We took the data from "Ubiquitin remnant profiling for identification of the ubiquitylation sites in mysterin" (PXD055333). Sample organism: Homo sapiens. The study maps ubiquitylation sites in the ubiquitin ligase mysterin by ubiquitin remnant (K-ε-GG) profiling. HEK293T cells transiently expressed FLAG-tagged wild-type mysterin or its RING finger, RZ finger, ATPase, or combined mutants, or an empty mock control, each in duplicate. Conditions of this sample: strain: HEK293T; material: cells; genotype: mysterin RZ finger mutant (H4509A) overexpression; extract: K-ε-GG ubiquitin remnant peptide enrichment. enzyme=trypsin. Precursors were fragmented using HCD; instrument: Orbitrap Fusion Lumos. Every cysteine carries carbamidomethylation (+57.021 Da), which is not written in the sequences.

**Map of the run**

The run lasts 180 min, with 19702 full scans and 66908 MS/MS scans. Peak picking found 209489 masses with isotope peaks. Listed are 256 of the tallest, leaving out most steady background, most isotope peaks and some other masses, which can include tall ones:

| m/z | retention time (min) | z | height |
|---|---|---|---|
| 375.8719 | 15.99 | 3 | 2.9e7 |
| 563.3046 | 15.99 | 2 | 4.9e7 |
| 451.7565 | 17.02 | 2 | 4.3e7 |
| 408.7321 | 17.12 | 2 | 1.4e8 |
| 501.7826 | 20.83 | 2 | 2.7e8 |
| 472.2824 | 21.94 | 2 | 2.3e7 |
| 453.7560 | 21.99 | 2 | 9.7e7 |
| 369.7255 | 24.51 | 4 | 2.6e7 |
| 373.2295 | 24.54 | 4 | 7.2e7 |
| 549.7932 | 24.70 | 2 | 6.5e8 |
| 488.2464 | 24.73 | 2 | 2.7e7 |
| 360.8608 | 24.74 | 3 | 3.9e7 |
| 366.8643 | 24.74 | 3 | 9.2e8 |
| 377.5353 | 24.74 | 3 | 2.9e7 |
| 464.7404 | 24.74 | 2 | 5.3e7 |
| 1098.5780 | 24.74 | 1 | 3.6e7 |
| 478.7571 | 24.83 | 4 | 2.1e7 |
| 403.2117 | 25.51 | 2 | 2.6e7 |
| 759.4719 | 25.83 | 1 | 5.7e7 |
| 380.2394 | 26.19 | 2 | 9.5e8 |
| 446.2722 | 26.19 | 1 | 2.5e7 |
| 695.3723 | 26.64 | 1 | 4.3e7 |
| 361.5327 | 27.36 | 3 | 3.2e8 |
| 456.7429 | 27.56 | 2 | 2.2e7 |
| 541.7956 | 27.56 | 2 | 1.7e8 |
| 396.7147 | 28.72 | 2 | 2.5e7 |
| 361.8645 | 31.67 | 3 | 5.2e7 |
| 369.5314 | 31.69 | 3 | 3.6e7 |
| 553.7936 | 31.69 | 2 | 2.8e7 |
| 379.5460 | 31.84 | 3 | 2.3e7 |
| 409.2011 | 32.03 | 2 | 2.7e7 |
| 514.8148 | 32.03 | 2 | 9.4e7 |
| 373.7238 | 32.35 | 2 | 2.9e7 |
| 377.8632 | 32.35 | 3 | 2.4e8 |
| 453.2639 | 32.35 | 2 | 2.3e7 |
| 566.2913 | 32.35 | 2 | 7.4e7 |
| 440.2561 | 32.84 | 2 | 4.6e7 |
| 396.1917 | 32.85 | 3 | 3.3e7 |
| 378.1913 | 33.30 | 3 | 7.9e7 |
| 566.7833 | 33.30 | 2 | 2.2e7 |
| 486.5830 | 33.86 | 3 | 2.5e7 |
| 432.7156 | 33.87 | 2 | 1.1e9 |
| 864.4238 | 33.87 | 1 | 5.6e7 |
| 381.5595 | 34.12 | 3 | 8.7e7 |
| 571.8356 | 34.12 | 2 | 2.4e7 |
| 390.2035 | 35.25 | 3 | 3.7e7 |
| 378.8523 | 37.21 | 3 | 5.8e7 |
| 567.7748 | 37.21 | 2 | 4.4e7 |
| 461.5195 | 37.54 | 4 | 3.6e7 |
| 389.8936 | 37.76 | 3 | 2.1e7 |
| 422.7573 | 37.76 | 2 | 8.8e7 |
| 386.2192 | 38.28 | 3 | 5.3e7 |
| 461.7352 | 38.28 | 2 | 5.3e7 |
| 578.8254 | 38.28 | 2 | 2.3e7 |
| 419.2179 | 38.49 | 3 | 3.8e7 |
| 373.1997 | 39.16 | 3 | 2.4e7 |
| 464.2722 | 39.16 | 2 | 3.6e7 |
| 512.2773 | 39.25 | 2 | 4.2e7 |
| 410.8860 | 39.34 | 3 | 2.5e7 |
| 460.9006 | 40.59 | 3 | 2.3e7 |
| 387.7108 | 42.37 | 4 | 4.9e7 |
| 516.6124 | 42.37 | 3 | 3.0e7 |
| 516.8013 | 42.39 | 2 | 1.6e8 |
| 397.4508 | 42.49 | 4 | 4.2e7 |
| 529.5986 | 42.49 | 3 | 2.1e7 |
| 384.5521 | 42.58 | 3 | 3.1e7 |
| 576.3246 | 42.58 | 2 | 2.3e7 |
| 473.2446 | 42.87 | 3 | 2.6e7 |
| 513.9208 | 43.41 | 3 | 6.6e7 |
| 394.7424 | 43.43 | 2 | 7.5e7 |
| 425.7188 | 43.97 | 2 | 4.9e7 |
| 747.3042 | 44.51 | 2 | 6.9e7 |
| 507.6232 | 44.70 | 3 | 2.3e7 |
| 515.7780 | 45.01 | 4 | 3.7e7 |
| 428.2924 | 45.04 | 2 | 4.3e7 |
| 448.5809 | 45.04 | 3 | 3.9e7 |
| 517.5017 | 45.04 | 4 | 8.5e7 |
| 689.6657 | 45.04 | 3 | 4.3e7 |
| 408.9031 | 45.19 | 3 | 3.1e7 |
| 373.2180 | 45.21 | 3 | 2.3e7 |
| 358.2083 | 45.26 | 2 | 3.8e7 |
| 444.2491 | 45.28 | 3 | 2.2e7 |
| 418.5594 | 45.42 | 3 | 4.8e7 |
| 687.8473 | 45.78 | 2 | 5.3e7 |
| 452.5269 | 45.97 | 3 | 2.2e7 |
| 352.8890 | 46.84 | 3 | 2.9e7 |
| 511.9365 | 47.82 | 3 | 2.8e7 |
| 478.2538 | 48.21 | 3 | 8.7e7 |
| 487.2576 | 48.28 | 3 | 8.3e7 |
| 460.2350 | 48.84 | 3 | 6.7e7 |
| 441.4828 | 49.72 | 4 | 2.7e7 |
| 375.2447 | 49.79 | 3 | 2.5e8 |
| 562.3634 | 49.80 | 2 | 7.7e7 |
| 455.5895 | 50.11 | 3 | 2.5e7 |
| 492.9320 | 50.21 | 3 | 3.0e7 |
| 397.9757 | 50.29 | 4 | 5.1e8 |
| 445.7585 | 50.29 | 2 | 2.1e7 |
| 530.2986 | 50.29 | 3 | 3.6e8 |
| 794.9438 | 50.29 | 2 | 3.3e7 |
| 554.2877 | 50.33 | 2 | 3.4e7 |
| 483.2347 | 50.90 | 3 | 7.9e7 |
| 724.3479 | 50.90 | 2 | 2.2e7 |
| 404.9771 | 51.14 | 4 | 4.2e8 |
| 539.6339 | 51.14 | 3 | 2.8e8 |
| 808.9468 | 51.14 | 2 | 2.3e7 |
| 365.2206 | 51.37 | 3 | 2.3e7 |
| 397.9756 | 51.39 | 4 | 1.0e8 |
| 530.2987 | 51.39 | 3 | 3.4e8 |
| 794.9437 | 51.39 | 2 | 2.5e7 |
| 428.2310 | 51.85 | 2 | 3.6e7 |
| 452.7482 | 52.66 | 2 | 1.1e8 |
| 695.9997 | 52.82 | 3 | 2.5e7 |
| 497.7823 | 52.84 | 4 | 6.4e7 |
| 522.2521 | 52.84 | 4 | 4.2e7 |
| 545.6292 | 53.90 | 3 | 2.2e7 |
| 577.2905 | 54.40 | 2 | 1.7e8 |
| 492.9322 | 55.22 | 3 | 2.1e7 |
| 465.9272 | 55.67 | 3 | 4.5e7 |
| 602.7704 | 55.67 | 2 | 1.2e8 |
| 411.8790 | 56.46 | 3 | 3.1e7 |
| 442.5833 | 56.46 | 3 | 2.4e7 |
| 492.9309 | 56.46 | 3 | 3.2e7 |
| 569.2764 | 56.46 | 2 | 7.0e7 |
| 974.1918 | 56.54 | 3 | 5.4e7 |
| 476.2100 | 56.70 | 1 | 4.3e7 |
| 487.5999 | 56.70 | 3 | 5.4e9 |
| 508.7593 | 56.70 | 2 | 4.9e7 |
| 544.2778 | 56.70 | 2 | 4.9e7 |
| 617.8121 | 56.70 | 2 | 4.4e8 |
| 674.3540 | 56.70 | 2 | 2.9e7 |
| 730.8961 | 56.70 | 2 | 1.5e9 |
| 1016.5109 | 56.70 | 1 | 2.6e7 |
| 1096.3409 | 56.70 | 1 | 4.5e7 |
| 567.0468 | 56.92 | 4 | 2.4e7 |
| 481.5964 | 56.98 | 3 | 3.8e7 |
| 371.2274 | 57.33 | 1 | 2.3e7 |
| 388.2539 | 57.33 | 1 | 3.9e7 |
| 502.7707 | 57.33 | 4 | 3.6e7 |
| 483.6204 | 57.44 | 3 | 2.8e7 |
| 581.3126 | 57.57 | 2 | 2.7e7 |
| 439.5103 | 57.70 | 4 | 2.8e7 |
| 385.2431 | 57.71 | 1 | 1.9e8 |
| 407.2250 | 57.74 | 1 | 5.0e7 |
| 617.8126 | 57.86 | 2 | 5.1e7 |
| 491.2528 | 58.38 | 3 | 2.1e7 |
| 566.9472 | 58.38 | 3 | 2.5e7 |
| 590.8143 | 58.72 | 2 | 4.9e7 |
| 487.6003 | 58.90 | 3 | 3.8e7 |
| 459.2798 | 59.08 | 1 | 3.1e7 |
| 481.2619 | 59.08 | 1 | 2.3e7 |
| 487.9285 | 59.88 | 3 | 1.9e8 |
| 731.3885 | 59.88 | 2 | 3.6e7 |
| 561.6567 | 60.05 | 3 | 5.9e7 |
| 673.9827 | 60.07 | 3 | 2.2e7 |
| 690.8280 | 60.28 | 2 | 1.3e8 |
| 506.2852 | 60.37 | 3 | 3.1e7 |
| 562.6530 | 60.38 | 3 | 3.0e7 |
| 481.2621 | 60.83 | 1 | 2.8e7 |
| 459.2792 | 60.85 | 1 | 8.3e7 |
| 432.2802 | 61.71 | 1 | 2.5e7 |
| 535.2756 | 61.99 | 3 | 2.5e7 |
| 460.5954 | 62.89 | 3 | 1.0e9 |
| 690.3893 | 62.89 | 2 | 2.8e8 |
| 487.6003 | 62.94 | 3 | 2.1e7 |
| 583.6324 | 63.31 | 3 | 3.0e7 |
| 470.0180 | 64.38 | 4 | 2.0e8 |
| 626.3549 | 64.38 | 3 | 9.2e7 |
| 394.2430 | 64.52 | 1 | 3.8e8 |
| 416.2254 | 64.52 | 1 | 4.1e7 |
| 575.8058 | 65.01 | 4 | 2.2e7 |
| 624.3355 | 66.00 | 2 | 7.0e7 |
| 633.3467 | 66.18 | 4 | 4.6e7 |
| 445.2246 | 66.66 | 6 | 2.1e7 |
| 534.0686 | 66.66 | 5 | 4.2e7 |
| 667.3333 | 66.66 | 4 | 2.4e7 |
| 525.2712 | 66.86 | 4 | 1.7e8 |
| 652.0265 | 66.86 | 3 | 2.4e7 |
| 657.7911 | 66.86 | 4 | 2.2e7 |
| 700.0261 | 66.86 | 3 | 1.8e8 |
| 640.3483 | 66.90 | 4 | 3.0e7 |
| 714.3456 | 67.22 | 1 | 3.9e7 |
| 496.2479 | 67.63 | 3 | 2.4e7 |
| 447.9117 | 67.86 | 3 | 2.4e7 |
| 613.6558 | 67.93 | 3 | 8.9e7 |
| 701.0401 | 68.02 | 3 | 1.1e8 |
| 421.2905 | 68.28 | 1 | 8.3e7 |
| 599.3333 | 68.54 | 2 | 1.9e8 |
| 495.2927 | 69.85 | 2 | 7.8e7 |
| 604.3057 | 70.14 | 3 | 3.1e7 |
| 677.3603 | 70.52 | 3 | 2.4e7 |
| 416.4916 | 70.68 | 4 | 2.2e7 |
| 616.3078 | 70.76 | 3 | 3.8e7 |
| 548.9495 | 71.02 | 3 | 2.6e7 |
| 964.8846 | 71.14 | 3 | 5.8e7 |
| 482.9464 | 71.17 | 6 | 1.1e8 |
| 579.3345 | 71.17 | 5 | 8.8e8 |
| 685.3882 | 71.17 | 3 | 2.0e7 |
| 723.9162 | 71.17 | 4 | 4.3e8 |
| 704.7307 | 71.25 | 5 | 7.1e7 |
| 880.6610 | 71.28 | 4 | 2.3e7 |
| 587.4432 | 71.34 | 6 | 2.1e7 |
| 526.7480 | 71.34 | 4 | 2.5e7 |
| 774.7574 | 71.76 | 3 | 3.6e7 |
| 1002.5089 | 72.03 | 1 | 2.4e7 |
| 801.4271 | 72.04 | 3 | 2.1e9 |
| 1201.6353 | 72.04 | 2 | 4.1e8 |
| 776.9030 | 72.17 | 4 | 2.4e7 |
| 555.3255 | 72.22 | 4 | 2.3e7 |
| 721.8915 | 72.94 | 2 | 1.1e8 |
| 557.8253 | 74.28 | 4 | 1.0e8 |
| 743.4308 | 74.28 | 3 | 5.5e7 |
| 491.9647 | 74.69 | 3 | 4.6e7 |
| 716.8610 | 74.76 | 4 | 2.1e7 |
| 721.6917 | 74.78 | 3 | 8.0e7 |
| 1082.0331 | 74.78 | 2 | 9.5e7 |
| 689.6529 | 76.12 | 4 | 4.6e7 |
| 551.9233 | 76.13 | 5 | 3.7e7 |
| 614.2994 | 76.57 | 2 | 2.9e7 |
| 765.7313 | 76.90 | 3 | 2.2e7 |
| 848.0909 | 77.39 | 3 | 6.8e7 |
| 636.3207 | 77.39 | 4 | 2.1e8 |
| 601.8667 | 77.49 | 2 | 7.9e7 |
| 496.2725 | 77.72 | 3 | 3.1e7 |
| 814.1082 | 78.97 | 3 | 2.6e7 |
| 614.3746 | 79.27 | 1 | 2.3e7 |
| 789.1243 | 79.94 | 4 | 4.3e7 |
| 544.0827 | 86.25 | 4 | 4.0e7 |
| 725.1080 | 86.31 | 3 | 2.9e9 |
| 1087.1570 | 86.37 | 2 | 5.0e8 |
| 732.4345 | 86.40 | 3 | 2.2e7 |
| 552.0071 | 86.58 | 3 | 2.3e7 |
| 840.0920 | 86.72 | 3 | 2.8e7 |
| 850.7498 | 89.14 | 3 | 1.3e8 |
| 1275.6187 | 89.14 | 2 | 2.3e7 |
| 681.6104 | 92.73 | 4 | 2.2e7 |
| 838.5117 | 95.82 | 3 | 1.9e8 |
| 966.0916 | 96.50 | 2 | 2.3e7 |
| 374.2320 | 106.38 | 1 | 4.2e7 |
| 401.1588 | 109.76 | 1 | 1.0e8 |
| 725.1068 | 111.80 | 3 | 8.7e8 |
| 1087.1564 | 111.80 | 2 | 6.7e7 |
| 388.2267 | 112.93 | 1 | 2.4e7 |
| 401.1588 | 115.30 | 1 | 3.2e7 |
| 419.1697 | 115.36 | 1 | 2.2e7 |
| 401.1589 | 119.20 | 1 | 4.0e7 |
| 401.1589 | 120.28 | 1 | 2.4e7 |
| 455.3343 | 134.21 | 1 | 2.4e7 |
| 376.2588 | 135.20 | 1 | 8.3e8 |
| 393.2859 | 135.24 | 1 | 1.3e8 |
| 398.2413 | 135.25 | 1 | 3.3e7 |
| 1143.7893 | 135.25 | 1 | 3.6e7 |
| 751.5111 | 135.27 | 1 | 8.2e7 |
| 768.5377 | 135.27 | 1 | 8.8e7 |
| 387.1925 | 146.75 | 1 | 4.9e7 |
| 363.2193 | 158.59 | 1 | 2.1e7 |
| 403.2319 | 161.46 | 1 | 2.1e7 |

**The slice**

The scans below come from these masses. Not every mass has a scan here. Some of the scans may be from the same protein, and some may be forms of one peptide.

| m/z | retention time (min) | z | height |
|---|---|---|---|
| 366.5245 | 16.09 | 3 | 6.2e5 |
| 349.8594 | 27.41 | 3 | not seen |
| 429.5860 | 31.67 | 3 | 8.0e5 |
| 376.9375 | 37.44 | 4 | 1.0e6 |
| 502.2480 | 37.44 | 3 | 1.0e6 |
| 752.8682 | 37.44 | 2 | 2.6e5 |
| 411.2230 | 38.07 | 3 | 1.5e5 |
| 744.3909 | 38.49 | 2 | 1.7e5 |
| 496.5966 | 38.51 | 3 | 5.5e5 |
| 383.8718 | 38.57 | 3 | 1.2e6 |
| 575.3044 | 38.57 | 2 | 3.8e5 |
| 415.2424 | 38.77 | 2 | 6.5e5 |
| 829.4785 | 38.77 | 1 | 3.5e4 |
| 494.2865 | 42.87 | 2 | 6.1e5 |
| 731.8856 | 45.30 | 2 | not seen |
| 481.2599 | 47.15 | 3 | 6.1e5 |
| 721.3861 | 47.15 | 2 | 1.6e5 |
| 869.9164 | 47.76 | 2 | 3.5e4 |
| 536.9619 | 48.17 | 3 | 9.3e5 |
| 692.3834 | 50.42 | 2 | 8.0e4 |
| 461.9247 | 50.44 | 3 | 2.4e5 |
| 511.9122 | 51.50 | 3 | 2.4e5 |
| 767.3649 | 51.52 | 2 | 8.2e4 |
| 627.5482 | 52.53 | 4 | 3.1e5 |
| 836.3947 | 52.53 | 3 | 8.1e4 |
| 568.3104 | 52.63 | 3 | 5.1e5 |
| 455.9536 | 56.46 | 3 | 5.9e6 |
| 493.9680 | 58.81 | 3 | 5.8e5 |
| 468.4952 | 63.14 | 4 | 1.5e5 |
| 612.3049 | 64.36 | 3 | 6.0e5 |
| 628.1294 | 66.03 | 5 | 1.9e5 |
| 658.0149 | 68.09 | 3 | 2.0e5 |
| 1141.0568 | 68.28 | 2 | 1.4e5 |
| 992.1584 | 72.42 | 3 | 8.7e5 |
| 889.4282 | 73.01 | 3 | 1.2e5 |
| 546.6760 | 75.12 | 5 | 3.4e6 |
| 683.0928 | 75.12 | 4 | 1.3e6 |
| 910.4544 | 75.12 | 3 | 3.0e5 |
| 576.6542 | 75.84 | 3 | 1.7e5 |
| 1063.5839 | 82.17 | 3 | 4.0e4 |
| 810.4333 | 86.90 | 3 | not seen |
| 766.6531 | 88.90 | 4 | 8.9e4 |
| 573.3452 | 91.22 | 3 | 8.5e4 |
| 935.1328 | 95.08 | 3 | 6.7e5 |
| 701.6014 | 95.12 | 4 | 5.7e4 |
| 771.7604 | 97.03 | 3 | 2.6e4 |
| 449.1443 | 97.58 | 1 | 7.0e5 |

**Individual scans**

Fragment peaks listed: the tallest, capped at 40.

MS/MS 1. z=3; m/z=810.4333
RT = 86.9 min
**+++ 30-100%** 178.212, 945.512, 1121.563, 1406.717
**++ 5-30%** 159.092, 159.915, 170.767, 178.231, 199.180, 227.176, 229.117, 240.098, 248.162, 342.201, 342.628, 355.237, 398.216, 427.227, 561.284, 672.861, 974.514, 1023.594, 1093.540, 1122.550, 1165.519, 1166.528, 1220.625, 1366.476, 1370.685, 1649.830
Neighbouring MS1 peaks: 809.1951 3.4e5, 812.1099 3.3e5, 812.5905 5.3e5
Rank 1: LIQQVAQEIWVCEK(gg)QTITK
Match confidence: 90%
From: ATP-binding cassette sub-family F member 2 (ABCF2, Q9UG63)
Matched peaks: 248.162 (y2+), 1121.563 (y8+), 561.284 (y8++), 1220.625 (y9+), 1406.717 (y10+), 227.176 (b2+), 355.237 (b3+), 1023.594 (b9+), 1093.540 (y17-NH3++), 199.180 (a2+), 159.092 (immonium W)

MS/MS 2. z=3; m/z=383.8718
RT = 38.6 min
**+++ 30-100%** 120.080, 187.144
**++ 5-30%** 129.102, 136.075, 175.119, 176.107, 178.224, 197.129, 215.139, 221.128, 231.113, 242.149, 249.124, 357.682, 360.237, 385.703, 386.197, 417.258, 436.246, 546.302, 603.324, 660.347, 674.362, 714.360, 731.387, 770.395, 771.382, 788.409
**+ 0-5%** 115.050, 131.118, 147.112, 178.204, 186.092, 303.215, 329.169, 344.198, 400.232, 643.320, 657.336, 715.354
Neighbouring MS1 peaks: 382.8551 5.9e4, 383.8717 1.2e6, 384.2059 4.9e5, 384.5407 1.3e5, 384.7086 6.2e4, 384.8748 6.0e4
Rank 1: FTIQNEK(gg)R
Match confidence: 99%
From: Phospholipid scramblase 1 (PLSCR1, O15162)
Matched peaks: 175.119 (y1+), 417.258 (y2+), 546.302 (y3+), 660.347 (y4+), 788.409 (y5+), 249.124 (b2+), 400.232 (y2-NH3+), 643.320 (y4-NH3+), 770.395 (y5-H2O+), 771.382 (y5-NH3+), 385.703 (y5-H2O++), 386.197 (y5-NH3++), 231.113 (b2-H2O+), 344.198 (b3-H2O+), 715.354 (b6-H2O+), 221.128 (a2+), 187.144 (int(TI-CO)), 197.129 (int(TI-H2O)), 215.139 (int(TI)), 242.149 (int(IQ)), 120.080 (immonium F)

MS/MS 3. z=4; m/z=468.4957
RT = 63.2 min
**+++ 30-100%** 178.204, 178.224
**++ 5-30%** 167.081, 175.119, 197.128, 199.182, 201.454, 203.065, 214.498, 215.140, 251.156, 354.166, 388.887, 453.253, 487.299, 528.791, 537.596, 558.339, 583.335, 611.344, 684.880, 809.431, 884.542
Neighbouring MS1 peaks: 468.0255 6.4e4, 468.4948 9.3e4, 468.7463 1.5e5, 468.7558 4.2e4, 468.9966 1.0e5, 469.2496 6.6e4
Rank 1: ELEMFGK(gg)LNHANVVR
Match confidence: 99%
From: Inactive tyrosine-protein kinase 7 (PTK7, Q13308)
Matched peaks: 175.119 (y1+), 487.299 (y4+), 558.339 (y5+), 809.431 (y7+), 388.887 (y9+++), 611.344 (y10++), 684.880 (y11++), 453.253 (y8-NH3++), 354.166 (b3-H2O+), 215.140 (a2+)

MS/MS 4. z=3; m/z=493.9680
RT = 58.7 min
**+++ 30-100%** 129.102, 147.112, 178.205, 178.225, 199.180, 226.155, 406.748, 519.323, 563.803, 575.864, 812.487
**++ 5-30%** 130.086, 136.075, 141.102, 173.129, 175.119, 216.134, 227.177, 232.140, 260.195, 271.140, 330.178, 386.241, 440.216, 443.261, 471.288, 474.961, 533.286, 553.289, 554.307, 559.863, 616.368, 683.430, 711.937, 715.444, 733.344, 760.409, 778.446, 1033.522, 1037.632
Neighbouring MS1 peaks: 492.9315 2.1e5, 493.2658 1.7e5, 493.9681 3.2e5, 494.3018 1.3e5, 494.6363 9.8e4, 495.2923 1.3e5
Rank 1: SK(gg)LPKPVQDLIK
Match confidence: 99%
From: Poly [ADP-ribose] polymerase 1 (PARP1, P09874)
Matched peaks: 147.112 (y1+), 260.195 (y2+), 616.368 (y5+), 715.444 (y6+), 812.487 (y7+), 406.748 (y7++), 1037.632 (y9+), 519.323 (y9++), 575.864 (y10++), 330.178 (b2+), 443.261 (b3+), 554.307 (b9++), 129.102 (y1-H2O+), 130.086 (y1-NH3+), 471.288 (y4-NH3+), 440.216 (int(PVQD))

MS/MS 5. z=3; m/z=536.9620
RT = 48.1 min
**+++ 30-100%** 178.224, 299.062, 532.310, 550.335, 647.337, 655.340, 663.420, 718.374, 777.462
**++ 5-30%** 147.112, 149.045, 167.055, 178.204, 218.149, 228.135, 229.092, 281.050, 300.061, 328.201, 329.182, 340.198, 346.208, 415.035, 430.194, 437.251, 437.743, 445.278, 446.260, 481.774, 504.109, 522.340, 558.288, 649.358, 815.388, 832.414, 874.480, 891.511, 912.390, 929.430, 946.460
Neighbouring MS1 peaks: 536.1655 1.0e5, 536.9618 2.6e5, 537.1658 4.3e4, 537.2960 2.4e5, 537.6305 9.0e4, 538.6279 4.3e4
Rank 1: K(gg)PPLLNNADSVQAK
Match confidence: 99%
From: Poly [ADP-ribose] polymerase 1 (PARP1, P09874)
Matched peaks: 147.112 (y1+), 218.149 (y2+), 346.208 (y3+), 445.278 (y4+), 532.310 (y5+), 647.337 (y6+), 718.374 (y7+), 832.414 (y8+), 946.460 (y9+), 340.198 (b2+), 437.251 (b3+), 550.335 (b4+), 663.420 (b5+), 777.462 (b6+), 891.511 (b7+), 446.260 (b7++), 481.774 (b8++), 328.201 (y3-H2O+), 329.182 (y3-NH3+), 815.388 (y8-NH3+), 929.430 (y9-NH3+), 874.480 (b7-NH3+), 437.743 (b7-NH3++), 522.340 (a4+), 228.135 (int(LN)), 229.092 (int(NN)), 430.194 (int(DSVQ))

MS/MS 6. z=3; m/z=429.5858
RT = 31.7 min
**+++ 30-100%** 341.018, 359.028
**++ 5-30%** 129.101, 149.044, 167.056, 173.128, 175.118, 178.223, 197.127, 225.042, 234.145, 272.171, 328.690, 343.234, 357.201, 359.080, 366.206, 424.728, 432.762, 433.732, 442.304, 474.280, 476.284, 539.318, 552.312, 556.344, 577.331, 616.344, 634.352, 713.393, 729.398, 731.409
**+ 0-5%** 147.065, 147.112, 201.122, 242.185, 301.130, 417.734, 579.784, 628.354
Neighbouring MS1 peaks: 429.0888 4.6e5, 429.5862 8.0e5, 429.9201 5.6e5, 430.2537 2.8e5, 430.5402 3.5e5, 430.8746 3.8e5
Rank 1: KLTVNPGTK(gg)SK
Match confidence: 99%
From: Poly [ADP-ribose] polymerase 1 (PARP1, P09874)
Matched peaks: 147.112 (y1+), 234.145 (y2+), 476.284 (y3+), 577.331 (y4+), 634.352 (y5+), 731.409 (y6+), 366.206 (y6++), 242.185 (b2+), 343.234 (b3+), 442.304 (b4+), 556.344 (b5+), 129.101 (y1-H2O+), 616.344 (y5-H2O+), 713.393 (y6-H2O+), 357.201 (y6-H2O++), 539.318 (b5-NH3+)

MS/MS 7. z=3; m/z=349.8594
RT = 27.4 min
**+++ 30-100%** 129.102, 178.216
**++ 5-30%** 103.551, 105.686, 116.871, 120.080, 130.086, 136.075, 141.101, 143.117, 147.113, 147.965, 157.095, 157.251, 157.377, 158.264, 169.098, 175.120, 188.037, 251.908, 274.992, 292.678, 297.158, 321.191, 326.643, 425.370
Rank 1: unassigned

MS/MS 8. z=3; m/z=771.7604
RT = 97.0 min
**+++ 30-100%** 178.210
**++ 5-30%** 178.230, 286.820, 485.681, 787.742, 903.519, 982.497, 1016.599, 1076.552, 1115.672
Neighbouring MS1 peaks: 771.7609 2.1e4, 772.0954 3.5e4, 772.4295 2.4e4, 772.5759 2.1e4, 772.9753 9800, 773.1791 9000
Rank 1: AQGLEEGVAETLVLVK(gg)SLQSK
Match confidence: 50%
Alternatives: AQGLEEGVAETLVLVKSLQSK(gg) (5%)
These differ only in where the modification sits.
From: Inactive tyrosine-protein kinase 7 (PTK7, Q13308), if the peptide is right
Matched peaks, taking the likeliest candidate: 903.519 (y7+), 1016.599 (y8+), 1115.672 (y9+)

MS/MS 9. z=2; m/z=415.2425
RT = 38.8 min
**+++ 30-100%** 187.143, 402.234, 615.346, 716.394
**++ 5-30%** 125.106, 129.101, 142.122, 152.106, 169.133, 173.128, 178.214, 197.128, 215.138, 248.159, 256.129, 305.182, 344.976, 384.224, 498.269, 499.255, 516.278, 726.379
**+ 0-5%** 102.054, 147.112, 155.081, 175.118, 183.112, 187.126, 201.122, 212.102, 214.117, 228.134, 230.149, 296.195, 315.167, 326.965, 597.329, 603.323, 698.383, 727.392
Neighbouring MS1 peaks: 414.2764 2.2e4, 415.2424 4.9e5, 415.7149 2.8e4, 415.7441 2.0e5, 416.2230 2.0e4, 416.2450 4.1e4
Rank 1: LTVNPGTK
Match confidence: 99%
From: Poly [ADP-ribose] polymerase 1 (PARP1, P09874)
Matched peaks: 147.112 (y1+), 248.159 (y2+), 305.182 (y3+), 402.234 (y4+), 516.278 (y5+), 615.346 (y6+), 716.394 (y7+), 215.138 (b2+), 129.101 (y1-H2O+), 230.149 (y2-H2O+), 384.224 (y4-H2O+), 498.269 (y5-H2O+), 499.255 (y5-NH3+), 597.329 (y6-H2O+), 698.383 (y7-H2O+), 197.128 (b2-H2O+), 296.195 (b3-H2O+), 187.143 (a2+), 155.081 (int(PG)), 173.128 (int(TV-CO)), 183.112 (int(TV-H2O)), 201.122 (int(TV)), 212.102 (int(NP)), 214.117 (int(VN)), 256.129 (int(PGT)), 315.167 (int(TVN))

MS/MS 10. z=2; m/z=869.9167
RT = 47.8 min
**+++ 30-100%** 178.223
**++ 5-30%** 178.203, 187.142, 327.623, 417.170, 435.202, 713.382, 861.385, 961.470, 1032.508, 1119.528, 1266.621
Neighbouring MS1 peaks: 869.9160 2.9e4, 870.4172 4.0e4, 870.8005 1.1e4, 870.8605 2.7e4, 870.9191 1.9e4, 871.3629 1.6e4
Rank 1: TLEEFSAGEQK(gg)TER
Match confidence: 90%
From: Growth arrest and DNA damage-inducible protein GADD45 alpha (GADD45A, P24522)
Matched peaks: 961.470 (y7+), 1032.508 (y8+), 1119.528 (y9+), 1266.621 (y10+), 187.142 (a2+), 861.385 (precursor-NH3++)

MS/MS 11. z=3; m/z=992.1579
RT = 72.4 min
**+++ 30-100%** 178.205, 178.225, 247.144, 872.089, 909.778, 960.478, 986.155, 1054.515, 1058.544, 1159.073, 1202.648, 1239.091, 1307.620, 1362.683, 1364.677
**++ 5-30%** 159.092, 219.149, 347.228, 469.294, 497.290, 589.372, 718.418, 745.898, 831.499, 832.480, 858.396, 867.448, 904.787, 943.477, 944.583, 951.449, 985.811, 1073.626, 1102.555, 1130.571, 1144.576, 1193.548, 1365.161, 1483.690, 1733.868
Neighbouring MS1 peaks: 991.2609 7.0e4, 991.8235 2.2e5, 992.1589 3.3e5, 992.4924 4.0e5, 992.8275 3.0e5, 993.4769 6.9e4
Rank 1: no reliable match

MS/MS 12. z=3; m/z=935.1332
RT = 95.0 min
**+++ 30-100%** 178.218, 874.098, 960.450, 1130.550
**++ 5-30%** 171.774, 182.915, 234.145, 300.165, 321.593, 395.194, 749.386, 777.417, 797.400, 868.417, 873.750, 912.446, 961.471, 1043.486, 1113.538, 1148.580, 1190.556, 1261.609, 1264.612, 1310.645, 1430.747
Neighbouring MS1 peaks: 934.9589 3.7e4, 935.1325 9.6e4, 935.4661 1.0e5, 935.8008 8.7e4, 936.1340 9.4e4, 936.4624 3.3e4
Rank 1: IAPPEAPVTGYMFGK(gg)GIYFADMVSK
Match confidence: 90%
From: Poly [ADP-ribose] polymerase 1 (PARP1, P09874)
Matched peaks: 234.145 (y2+), 797.400 (y7+), 960.450 (y8+), 1130.550 (y10+), 1148.580 (y20++), 1261.609 (y22++), 1113.538 (y10-NH3+), 395.194 (int(APPE))

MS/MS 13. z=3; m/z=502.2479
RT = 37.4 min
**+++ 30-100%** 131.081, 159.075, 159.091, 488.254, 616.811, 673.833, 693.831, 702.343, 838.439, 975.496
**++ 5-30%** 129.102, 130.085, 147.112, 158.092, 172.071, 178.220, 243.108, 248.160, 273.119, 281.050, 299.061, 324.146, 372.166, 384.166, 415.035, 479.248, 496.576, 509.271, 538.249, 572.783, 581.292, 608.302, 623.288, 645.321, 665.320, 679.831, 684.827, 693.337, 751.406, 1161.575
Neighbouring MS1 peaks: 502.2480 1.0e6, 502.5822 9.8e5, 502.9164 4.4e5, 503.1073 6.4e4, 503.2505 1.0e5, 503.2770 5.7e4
Rank 1: TGNAWHSK(gg)NFTK
Match confidence: 99%
From: Poly [ADP-ribose] polymerase 1 (PARP1, P09874)
Matched peaks: 147.112 (y1+), 248.160 (y2+), 509.271 (y4+), 751.406 (y5+), 838.439 (y6+), 975.496 (y7+), 488.254 (y7++), 1161.575 (y8+), 581.292 (y8++), 616.811 (y9++), 673.833 (y10++), 702.343 (y11++), 159.075 (b2+), 273.119 (b3+), 129.102 (y1-H2O+), 130.085 (y1-NH3+), 479.248 (y7-H2O++), 572.783 (y8-NH3++), 608.302 (y9-NH3++), 665.320 (y10-NH3++), 693.337 (y11-H2O++), 693.831 (y11-NH3++), 131.081 (a2+), 496.576 (precursor-NH3+++), 172.071 (int(GN)), 243.108 (int(GNA)), 324.146 (int(WH)), 372.166 (int(NAW)), 159.091 (immonium W)

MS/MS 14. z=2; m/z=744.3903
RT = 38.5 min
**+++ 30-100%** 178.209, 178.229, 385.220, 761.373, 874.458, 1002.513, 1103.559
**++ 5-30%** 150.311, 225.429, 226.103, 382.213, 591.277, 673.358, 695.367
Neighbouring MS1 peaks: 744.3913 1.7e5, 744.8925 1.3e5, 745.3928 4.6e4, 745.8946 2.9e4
Rank 1: AAK(gg)TQLAVCQQR
Match confidence: 99%
From: Peptidyl-prolyl cis-trans isomerase FKBP4 (FKBP4, Q02790)
Matched peaks: 591.277 (y4+), 761.373 (y6+), 874.458 (y7+), 1002.513 (y8+), 1103.559 (y9+), 673.358 (y10++), 385.220 (b3+)

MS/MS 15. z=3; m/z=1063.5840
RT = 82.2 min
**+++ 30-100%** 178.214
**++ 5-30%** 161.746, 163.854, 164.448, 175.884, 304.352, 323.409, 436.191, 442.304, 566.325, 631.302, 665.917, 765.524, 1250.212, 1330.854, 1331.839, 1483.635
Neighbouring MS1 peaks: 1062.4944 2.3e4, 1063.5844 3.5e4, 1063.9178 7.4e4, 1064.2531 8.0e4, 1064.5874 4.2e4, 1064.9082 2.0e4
Rank 1: EGSTQQLQTTSPK(gg)VMQPLVQQPILPVVK
Match confidence: 60%
From: RNA-binding protein 26 (RBM26, Q5T8P6), if the peptide is right
Matched peaks: 442.304 (y4+), 765.524 (y7+), 1330.854 (y12+), 665.917 (y12++), 566.325 (int(PLVQQ))

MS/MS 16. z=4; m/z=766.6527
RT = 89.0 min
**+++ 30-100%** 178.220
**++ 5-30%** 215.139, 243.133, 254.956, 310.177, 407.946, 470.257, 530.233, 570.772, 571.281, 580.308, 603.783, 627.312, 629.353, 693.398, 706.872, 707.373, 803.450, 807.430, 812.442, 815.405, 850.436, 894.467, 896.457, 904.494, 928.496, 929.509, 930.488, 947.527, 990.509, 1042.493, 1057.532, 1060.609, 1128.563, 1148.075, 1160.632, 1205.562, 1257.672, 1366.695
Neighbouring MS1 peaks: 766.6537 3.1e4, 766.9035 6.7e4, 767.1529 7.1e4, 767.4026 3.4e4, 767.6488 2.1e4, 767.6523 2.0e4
Rank 1: SAHFSTLAIK(gg)QNPLLAEAYSNLGNVYK
Match confidence: 90%
From: UDP-N-acetylglucosamine--peptide N-acetylglucosaminyltransferase 110 kDa subunit (OGT, O15294)
Matched peaks: 310.177 (y2+), 580.308 (y5+), 693.398 (y6+), 807.430 (y7+), 894.467 (y8+), 1057.532 (y9+), 1128.563 (y10+), 1160.632 (y20++), 530.233 (b5+), 815.405 (b8+), 928.496 (b9+), 706.872 (b12++), 707.373 (b12++ M+1)

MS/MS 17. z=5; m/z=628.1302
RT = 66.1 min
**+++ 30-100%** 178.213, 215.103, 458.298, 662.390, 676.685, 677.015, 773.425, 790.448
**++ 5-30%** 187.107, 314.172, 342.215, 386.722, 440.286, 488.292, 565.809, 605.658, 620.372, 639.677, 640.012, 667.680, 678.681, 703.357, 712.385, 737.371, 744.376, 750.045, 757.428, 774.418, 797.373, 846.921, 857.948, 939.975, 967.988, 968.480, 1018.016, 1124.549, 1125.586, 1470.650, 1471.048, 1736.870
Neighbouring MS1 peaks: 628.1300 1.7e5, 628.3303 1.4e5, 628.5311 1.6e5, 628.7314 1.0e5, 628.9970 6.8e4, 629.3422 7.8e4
Rank 1: DVVK(gg)VGAVDADKHHSLGGQYGVQGFPTIK
Match confidence: 75%
Alternatives: DVVKVGAVDADK(gg)HHSLGGQYGVQGFPTIK (10%)
These differ only in where the modification sits.
From: Protein disulfide-isomerase A6 (PDIA6, Q15084)
Matched peaks, taking the likeliest candidate: 458.298 (y4+), 662.390 (y6+), 790.448 (y7+), 215.103 (b2+), 314.172 (b3+), 676.685 (b19+++), 750.045 (b21+++), 440.286 (y4-H2O+), 773.425 (y7-NH3+), 386.722 (y7-H2O++), 187.107 (a2+), 342.215 (int(VK(gg))), 677.015 (b19+++ M+1)

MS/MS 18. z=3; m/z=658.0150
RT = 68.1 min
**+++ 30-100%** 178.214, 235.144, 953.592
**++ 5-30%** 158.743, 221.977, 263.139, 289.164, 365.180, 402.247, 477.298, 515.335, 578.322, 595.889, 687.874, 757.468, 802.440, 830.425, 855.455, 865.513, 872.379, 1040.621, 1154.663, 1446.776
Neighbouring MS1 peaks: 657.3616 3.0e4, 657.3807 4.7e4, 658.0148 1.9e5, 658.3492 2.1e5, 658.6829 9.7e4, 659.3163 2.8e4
Rank 1: VYYTAGYNSPVK(gg)LLNR
Match confidence: 99%
From: Heme-binding protein 2 (HEBP2, Q9Y5Z4)
Matched peaks: 289.164 (y2+), 402.247 (y3+), 515.335 (y4+), 757.468 (y5+), 953.592 (y7+), 477.298 (y7++), 1040.621 (y8+), 1154.663 (y9+), 687.874 (y11++), 855.455 (y14++), 263.139 (b2+), 235.144 (a2+)

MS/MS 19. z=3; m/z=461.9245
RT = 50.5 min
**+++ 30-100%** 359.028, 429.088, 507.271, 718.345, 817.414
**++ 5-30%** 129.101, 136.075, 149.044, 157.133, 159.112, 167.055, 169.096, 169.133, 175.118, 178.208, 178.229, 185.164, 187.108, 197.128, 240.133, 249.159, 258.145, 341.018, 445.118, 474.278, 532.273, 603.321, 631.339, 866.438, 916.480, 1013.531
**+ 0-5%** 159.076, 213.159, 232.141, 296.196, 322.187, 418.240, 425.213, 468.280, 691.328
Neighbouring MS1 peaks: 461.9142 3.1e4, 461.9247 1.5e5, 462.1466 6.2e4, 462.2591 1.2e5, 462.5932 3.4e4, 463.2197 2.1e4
Rank 1: VSALPVVDEK(gg)GR
Match confidence: 99%
From: 5'-AMP-activated protein kinase subunit gamma-1 (PRKAG1, P54619)
Matched peaks: 175.118 (y1+), 232.141 (y2+), 474.278 (y3+), 603.321 (y4+), 718.345 (y5+), 817.414 (y6+), 916.480 (y7+), 1013.531 (y8+), 507.271 (y8++), 187.108 (b2+), 258.145 (b3+), 468.280 (b5+), 169.096 (b2-H2O+), 240.133 (b3-H2O+), 159.112 (a2+), 159.076 (int(SA)), 169.133 (int(PV-CO)), 197.128 (int(PV)), 296.196 (int(PVV))

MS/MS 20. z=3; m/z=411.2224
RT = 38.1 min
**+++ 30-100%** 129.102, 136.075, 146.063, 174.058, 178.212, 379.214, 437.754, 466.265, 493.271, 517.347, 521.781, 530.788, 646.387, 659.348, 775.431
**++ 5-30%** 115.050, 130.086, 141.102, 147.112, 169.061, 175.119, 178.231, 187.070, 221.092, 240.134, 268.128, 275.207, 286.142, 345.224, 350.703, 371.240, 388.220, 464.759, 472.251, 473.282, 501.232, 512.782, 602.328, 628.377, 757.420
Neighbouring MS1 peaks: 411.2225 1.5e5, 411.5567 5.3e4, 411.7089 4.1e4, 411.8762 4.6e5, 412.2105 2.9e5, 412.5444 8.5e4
Rank 1: EVVEEEK(gg)KK
Match confidence: 85%
Alternatives: EVVEEEKK(gg)K (10%)
These differ only in where the modification sits.
From: Myosin-binding protein C, fast-type (MYBPC2, Q14324)
Matched peaks, taking the likeliest candidate: 147.112 (y1+), 275.207 (y2+), 517.347 (y3+), 646.387 (y4+), 775.431 (y5+), 388.220 (y5++), 129.102 (y1-H2O+), 130.086 (y1-NH3+), 628.377 (y4-H2O+), 757.420 (y5-H2O+), 379.214 (y5-H2O++), 493.271 (y7-H2O++), 501.232 (int(EEK(gg)))

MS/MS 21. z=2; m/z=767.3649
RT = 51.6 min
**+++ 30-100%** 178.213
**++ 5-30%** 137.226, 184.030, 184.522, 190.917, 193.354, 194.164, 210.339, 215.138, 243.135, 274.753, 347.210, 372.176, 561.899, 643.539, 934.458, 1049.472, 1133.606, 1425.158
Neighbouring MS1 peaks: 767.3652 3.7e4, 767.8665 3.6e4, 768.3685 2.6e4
Rank 1: LEELDADK(gg)AEMR
Match confidence: 90%
From: ATP-binding cassette sub-family F member 2 (ABCF2, Q9UG63)
Matched peaks: 934.458 (y7+), 1049.472 (y8+), 243.135 (b2+), 372.176 (b3+), 215.138 (a2+)

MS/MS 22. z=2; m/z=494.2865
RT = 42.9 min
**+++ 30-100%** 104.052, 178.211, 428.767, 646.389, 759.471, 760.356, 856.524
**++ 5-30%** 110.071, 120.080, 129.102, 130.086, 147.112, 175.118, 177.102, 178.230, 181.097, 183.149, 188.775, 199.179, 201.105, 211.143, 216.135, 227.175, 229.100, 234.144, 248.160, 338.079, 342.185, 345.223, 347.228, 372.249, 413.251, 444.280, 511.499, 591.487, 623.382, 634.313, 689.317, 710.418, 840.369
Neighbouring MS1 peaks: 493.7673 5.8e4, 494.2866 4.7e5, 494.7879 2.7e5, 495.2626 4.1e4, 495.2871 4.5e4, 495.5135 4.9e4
Rank 1: MPLGK(gg)LSK
Match confidence: 99%
From: Poly [ADP-ribose] polymerase 1 (PARP1, P09874) (or a close relative)
Matched peaks: 147.112 (y1+), 234.144 (y2+), 347.228 (y3+), 646.389 (y5+), 759.471 (y6+), 856.524 (y7+), 428.767 (y7++), 229.100 (b2+), 342.185 (b3+), 129.102 (y1-H2O+), 130.086 (y1-NH3+), 216.135 (y2-H2O+), 201.105 (a2+), 183.149 (int(PL-CO)), 211.143 (int(PL)), 413.251 (int(LGK(gg))), 623.382 (int(PLGK(gg)L)), 710.418 (int(PLGK(gg)LS)), 104.052 (immonium M)

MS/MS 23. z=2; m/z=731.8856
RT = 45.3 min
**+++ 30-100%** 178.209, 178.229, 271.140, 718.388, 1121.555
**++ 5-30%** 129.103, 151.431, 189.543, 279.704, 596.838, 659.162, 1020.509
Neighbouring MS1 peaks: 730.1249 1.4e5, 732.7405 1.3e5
Rank 1: VK(gg)TSSQPGFLER
Match confidence: 90%
From: Transmembrane protein 43 (TMEM43, Q9BTV4)
Matched peaks: 718.388 (y6+), 1020.509 (y9+), 1121.555 (y10+)

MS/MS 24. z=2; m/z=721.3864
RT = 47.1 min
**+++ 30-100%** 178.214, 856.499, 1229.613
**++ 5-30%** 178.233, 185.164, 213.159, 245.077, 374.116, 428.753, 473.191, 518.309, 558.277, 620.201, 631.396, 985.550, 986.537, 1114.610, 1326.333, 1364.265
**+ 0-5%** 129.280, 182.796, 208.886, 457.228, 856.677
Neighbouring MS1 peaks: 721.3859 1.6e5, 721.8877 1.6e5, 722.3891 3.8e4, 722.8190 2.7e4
Rank 1: LVDEEPQLTK(gg)R
Match confidence: 99%
From: ATP-binding cassette sub-family F member 2 (ABCF2, Q9UG63)
Matched peaks: 518.309 (y3+), 631.396 (y4+), 856.499 (y6+), 428.753 (y6++), 985.550 (y7+), 1229.613 (y9+), 213.159 (b2+), 457.228 (b4+), 185.164 (a2+), 245.077 (int(DE)), 473.191 (int(VDEE))

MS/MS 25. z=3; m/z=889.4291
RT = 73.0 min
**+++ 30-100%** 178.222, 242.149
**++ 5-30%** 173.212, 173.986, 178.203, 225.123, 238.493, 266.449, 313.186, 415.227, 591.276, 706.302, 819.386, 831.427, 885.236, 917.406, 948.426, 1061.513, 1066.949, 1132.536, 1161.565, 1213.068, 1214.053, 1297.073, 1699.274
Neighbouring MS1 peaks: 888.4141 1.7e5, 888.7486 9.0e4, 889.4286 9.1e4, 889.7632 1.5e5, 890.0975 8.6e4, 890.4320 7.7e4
Rank 1: LQAFSAAIESCNK(gg)ALELDSNNEK
Match confidence: 90%
From: Peptidyl-prolyl cis-trans isomerase FKBP4 (FKBP4, Q02790)
Matched peaks: 591.276 (y5+), 706.302 (y6+), 819.386 (y7+), 948.426 (y8+), 1061.513 (y9+), 1132.536 (y10+), 1213.068 (y21++), 242.149 (b2+), 313.186 (b3+), 225.123 (b2-NH3+)

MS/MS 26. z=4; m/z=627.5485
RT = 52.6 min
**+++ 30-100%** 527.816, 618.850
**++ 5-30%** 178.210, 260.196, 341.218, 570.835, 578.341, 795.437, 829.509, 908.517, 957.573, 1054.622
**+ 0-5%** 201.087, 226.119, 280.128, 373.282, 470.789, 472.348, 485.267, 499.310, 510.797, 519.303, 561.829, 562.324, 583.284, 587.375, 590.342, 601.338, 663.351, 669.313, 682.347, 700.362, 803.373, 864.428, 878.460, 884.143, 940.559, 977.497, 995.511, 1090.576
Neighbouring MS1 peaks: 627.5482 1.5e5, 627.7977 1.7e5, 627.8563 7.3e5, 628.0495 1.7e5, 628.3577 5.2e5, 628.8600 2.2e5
Rank 1: VGEVCHITCKPEYAYGSAGSPPK
Match confidence: 60%
From: Peptidyl-prolyl cis-trans isomerase FKBP4 (FKBP4, Q02790), if the peptide is right
Matched peaks: 341.218 (y3+), 485.267 (y5+), 700.362 (y8+), 803.373 (y22+++), 682.347 (y8-H2O+)

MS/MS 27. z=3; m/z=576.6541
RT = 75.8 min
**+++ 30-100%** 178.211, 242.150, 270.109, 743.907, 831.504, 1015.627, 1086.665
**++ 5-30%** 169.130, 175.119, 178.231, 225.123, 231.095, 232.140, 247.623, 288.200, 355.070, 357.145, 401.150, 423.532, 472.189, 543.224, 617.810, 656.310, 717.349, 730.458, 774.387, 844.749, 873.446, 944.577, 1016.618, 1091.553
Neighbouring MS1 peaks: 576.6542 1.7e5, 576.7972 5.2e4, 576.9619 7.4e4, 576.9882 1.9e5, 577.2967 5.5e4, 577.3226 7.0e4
Rank 1: LQPGDMAAITTK(gg)VLR
Match confidence: 99%
From: Superkiller complex protein 2 (SKIC2, Q15477)
Matched peaks: 175.119 (y1+), 288.200 (y2+), 730.458 (y5+), 831.504 (y6+), 944.577 (y7+), 1015.627 (y8+), 1086.665 (y9+), 743.907 (y13++), 242.150 (b2+), 225.123 (b2-NH3+), 270.109 (int(PGD)), 401.150 (int(PGDM)), 472.189 (int(PGDMA)), 543.224 (int(PGDMAA))

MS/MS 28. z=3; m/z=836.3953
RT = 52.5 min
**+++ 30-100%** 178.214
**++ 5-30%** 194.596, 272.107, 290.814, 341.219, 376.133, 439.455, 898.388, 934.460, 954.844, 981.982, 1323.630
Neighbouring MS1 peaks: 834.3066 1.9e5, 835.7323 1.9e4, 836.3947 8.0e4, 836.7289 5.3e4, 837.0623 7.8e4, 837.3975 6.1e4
Rank 1: VGEVCHITCKPEYAYGSAGSPPK
Match confidence: 60%
From: Peptidyl-prolyl cis-trans isomerase FKBP4 (FKBP4, Q02790), if the peptide is right
Matched peaks: 341.219 (y3+), 934.460 (y10+), 1323.630 (y13+), 981.982 (y18++)

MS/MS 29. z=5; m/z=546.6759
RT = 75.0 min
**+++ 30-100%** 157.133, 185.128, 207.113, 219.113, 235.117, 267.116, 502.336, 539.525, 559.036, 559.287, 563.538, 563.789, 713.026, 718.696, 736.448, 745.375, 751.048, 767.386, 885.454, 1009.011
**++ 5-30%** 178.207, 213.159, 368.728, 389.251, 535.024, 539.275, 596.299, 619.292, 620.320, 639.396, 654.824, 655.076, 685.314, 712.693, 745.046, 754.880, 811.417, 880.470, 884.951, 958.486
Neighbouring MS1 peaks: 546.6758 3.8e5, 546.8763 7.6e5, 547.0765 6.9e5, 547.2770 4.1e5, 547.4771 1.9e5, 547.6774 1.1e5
Rank 1: LAYMPHTFFIGDHANMFPHLK(gg)K
Match confidence: 95%
Alternatives: LAYMPHTFFIGDHANMFPHLKK(gg) (5%)
These differ only in where the modification sits.
From: UDP-N-acetylglucosamine--peptide N-acetylglucosaminyltransferase 110 kDa subunit (OGT, O15294)
Matched peaks, taking the likeliest candidate: 389.251 (y2+), 502.336 (y3+), 639.396 (y4+), 736.448 (y5+), 368.728 (y5++), 754.880 (y12++), 811.417 (y13++), 884.951 (y14++), 958.486 (y15++), 1009.011 (y16++), 718.696 (y17+++), 751.048 (y18+++), 185.128 (b2+), 157.133 (a2+), 885.454 (y14++ M+1)

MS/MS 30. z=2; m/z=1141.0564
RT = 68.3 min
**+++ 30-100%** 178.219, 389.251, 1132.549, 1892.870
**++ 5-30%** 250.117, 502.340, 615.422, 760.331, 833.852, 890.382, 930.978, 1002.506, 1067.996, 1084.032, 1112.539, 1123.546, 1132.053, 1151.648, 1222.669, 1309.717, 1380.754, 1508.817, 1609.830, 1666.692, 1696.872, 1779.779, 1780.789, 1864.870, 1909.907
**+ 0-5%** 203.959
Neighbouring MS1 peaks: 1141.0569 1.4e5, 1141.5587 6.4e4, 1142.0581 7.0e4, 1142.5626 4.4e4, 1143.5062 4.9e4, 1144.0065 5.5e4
Rank 1: DVPFSAMYWYNYEILK(gg)K
Match confidence: 65%
Alternatives: DVPFSAMYWYNYEILKK(gg) (20%)
These differ only in where the modification sits.
From: Mitochondrial glutathione transporter SLC25A40 (SLC25A40, Q8TBP6)
Matched peaks, taking the likeliest candidate: 389.251 (y2+), 502.340 (y3+), 615.422 (y4+), 1666.692 (b13+), 1779.779 (b14+), 1892.870 (b15+), 1067.996 (b16++), 1864.870 (a15+), 1132.053 (precursor-H2O++), 1132.549 (precursor-NH3++), 1780.789 (b14+ M+1)

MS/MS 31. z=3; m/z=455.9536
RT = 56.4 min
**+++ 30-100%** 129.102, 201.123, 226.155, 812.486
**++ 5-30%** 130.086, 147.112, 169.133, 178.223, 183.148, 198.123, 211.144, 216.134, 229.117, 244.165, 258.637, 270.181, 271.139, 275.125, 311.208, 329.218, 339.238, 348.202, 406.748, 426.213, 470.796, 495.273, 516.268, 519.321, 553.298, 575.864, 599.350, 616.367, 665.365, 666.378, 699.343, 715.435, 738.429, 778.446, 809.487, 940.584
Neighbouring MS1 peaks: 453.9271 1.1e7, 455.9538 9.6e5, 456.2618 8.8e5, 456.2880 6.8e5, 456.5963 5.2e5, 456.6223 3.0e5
Relative to scan 4, the neutral mass is about 114.04 Da lighter. Recurring here: that scan's y1+, y5+, y6+, y7+, y7++, y9++ and y10++. Moved by the same mass: scan 4's b2+ to 216.134, b3+ to 329.218.
Rank 1: SKLPKPVQDLIK
Match confidence: 99%
From: Poly [ADP-ribose] polymerase 1 (PARP1, P09874)
Matched peaks: 147.112 (y1+), 616.367 (y5+), 715.435 (y6+), 812.486 (y7+), 406.748 (y7++), 940.584 (y8+), 470.796 (y8++), 519.321 (y9++), 575.864 (y10++), 216.134 (b2+), 329.218 (b3+), 129.102 (y1-H2O+), 130.086 (y1-NH3+), 198.123 (b2-H2O+), 311.208 (b3-H2O+), 339.238 (int(KLP)), 553.298 (int(PVQDL)), 665.365 (int(PKPVQD)), 666.378 (int(PVQDLI))

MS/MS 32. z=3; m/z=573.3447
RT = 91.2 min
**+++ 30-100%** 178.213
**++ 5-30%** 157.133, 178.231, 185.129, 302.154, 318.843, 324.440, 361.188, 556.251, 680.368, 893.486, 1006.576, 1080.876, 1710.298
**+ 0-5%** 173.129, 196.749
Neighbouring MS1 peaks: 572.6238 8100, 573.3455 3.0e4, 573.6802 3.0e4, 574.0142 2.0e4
Rank 1: ALSLLTLLNVYQK(gg)K
Match confidence: 85%
Alternatives: ALSLLTLLNVYQKK(gg) (5%)
These differ only in where the modification sits.
From: Protein TASOR (TASOR, Q9UK61)
Matched peaks, taking the likeliest candidate: 680.368 (y4+), 893.486 (y6+), 1006.576 (y7+), 185.129 (b2+), 157.133 (a2+)

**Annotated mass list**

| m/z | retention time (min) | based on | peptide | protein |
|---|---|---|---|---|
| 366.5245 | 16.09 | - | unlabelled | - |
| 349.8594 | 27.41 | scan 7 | unlabelled | - |
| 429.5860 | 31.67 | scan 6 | KLTVNPGTK(gg)SK | PARP1 |
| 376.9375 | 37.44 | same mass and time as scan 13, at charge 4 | TGNAWHSK(gg)NFTK | PARP1 |
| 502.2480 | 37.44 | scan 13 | TGNAWHSK(gg)NFTK | PARP1 |
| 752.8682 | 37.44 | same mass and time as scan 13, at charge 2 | TGNAWHSK(gg)NFTK | PARP1 |
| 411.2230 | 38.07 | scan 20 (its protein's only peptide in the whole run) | EVVEEEK(gg)KK (site uncertain) | MYBPC2 (rests on one peptide) |
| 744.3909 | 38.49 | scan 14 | AAK(gg)TQLAVCQQR | FKBP4 |
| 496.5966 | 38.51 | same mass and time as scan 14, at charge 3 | AAK(gg)TQLAVCQQR | FKBP4 |
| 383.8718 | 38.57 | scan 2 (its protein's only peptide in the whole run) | FTIQNEK(gg)R | PLSCR1 (rests on one peptide) |
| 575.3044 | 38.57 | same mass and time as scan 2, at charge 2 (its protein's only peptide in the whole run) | FTIQNEK(gg)R | PLSCR1 (rests on one peptide) |
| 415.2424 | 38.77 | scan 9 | LTVNPGTK | PARP1 |
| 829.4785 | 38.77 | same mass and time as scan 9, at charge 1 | LTVNPGTK | PARP1 |
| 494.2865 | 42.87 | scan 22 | MPLGK(gg)LSK | PARP1 (or a close relative) |
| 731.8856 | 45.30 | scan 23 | VK(gg)TSSQPGFLER | TMEM43 |
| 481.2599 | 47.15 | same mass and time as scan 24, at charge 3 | LVDEEPQLTK(gg)R | ABCF2 |
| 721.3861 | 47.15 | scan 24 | LVDEEPQLTK(gg)R | ABCF2 |
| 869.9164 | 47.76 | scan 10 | TLEEFSAGEQK(gg)TER | GADD45A |
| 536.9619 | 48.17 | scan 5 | K(gg)PPLLNNADSVQAK | PARP1 |
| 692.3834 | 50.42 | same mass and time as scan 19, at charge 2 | VSALPVVDEK(gg)GR | PRKAG1 |
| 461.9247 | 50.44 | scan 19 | VSALPVVDEK(gg)GR | PRKAG1 |
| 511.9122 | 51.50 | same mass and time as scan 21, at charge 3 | LEELDADK(gg)AEMR | ABCF2 |
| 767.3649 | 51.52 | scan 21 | LEELDADK(gg)AEMR | ABCF2 |
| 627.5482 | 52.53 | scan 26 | VGEVCHITCKPEYAYGSAGSPPK (uncertain) | FKBP4, if the peptide is right |
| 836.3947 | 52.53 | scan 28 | VGEVCHITCKPEYAYGSAGSPPK (uncertain) | FKBP4, if the peptide is right |
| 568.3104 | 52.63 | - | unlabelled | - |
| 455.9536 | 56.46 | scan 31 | SKLPKPVQDLIK | PARP1 |
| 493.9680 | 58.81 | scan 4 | SK(gg)LPKPVQDLIK | PARP1 |
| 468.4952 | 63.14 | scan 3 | ELEMFGK(gg)LNHANVVR | PTK7 |
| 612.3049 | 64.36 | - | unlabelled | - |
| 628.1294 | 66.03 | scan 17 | DVVK(gg)VGAVDADKHHSLGGQYGVQGFPTIK (site uncertain) | PDIA6 |
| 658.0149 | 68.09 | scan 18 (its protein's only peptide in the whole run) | VYYTAGYNSPVK(gg)LLNR | HEBP2 (rests on one peptide) |
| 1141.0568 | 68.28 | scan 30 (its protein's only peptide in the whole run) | DVPFSAMYWYNYEILK(gg)K (site uncertain) | SLC25A40 (rests on one peptide) |
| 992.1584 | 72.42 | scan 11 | unlabelled | - |
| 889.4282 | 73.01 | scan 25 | LQAFSAAIESCNK(gg)ALELDSNNEK | FKBP4 |
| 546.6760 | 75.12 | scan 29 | LAYMPHTFFIGDHANMFPHLK(gg)K (site uncertain) | OGT |
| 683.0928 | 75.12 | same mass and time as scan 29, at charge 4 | LAYMPHTFFIGDHANMFPHLK(gg)K (site uncertain) | OGT |
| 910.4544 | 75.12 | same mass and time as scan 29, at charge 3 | LAYMPHTFFIGDHANMFPHLK(gg)K (site uncertain) | OGT |
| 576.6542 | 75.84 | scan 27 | LQPGDMAAITTK(gg)VLR | SKIC2 |
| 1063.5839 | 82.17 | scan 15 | EGSTQQLQTTSPK(gg)VMQPLVQQPILPVVK (uncertain) | RBM26, if the peptide is right |
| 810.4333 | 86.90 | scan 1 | LIQQVAQEIWVCEK(gg)QTITK | ABCF2 |
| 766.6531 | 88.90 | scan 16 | SAHFSTLAIK(gg)QNPLLAEAYSNLGNVYK | OGT |
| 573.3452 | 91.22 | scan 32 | ALSLLTLLNVYQK(gg)K (site uncertain) | TASOR |
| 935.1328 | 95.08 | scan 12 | IAPPEAPVTGYMFGK(gg)GIYFADMVSK | PARP1 |
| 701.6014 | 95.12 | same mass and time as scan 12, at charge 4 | IAPPEAPVTGYMFGK(gg)GIYFADMVSK | PARP1 |
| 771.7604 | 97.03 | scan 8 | AQGLEEGVAETLVLVK(gg)SLQSK (uncertain) | PTK7, if the peptide is right |
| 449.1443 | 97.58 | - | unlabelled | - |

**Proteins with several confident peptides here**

- Scans 1, 21 and 24: 3 peptides of ATP-binding cassette sub-family F member 2 (ABCF2, Q9UG63). These scans cover residues 196-207, 575-593 and 609-619 of its 623 residues.
- Scans 4, 5, 6, 9, 12, 13, 22 and 31: 7 peptides of Poly [ADP-ribose] polymerase 1 (PARP1, P09874). These scans cover residues 622-633, 654-674, 696-703, 748-761 and 879-903 of its 1014 residues. 1 of the peptides could also come from a close relative.
- Scans 14 and 25: 2 peptides of Peptidyl-prolyl cis-trans isomerase FKBP4 (FKBP4, Q02790). These scans cover residues 332-354 and 388-399 of its 459 residues. Scans 26 and 28 may belong here too.
- Scans 16 and 29: 2 peptides of UDP-N-acetylglucosamine--peptide N-acetylglucosaminyltransferase 110 kDa subunit (OGT, O15294). These scans cover residues 74-100 and 696-717 of its 1046 residues.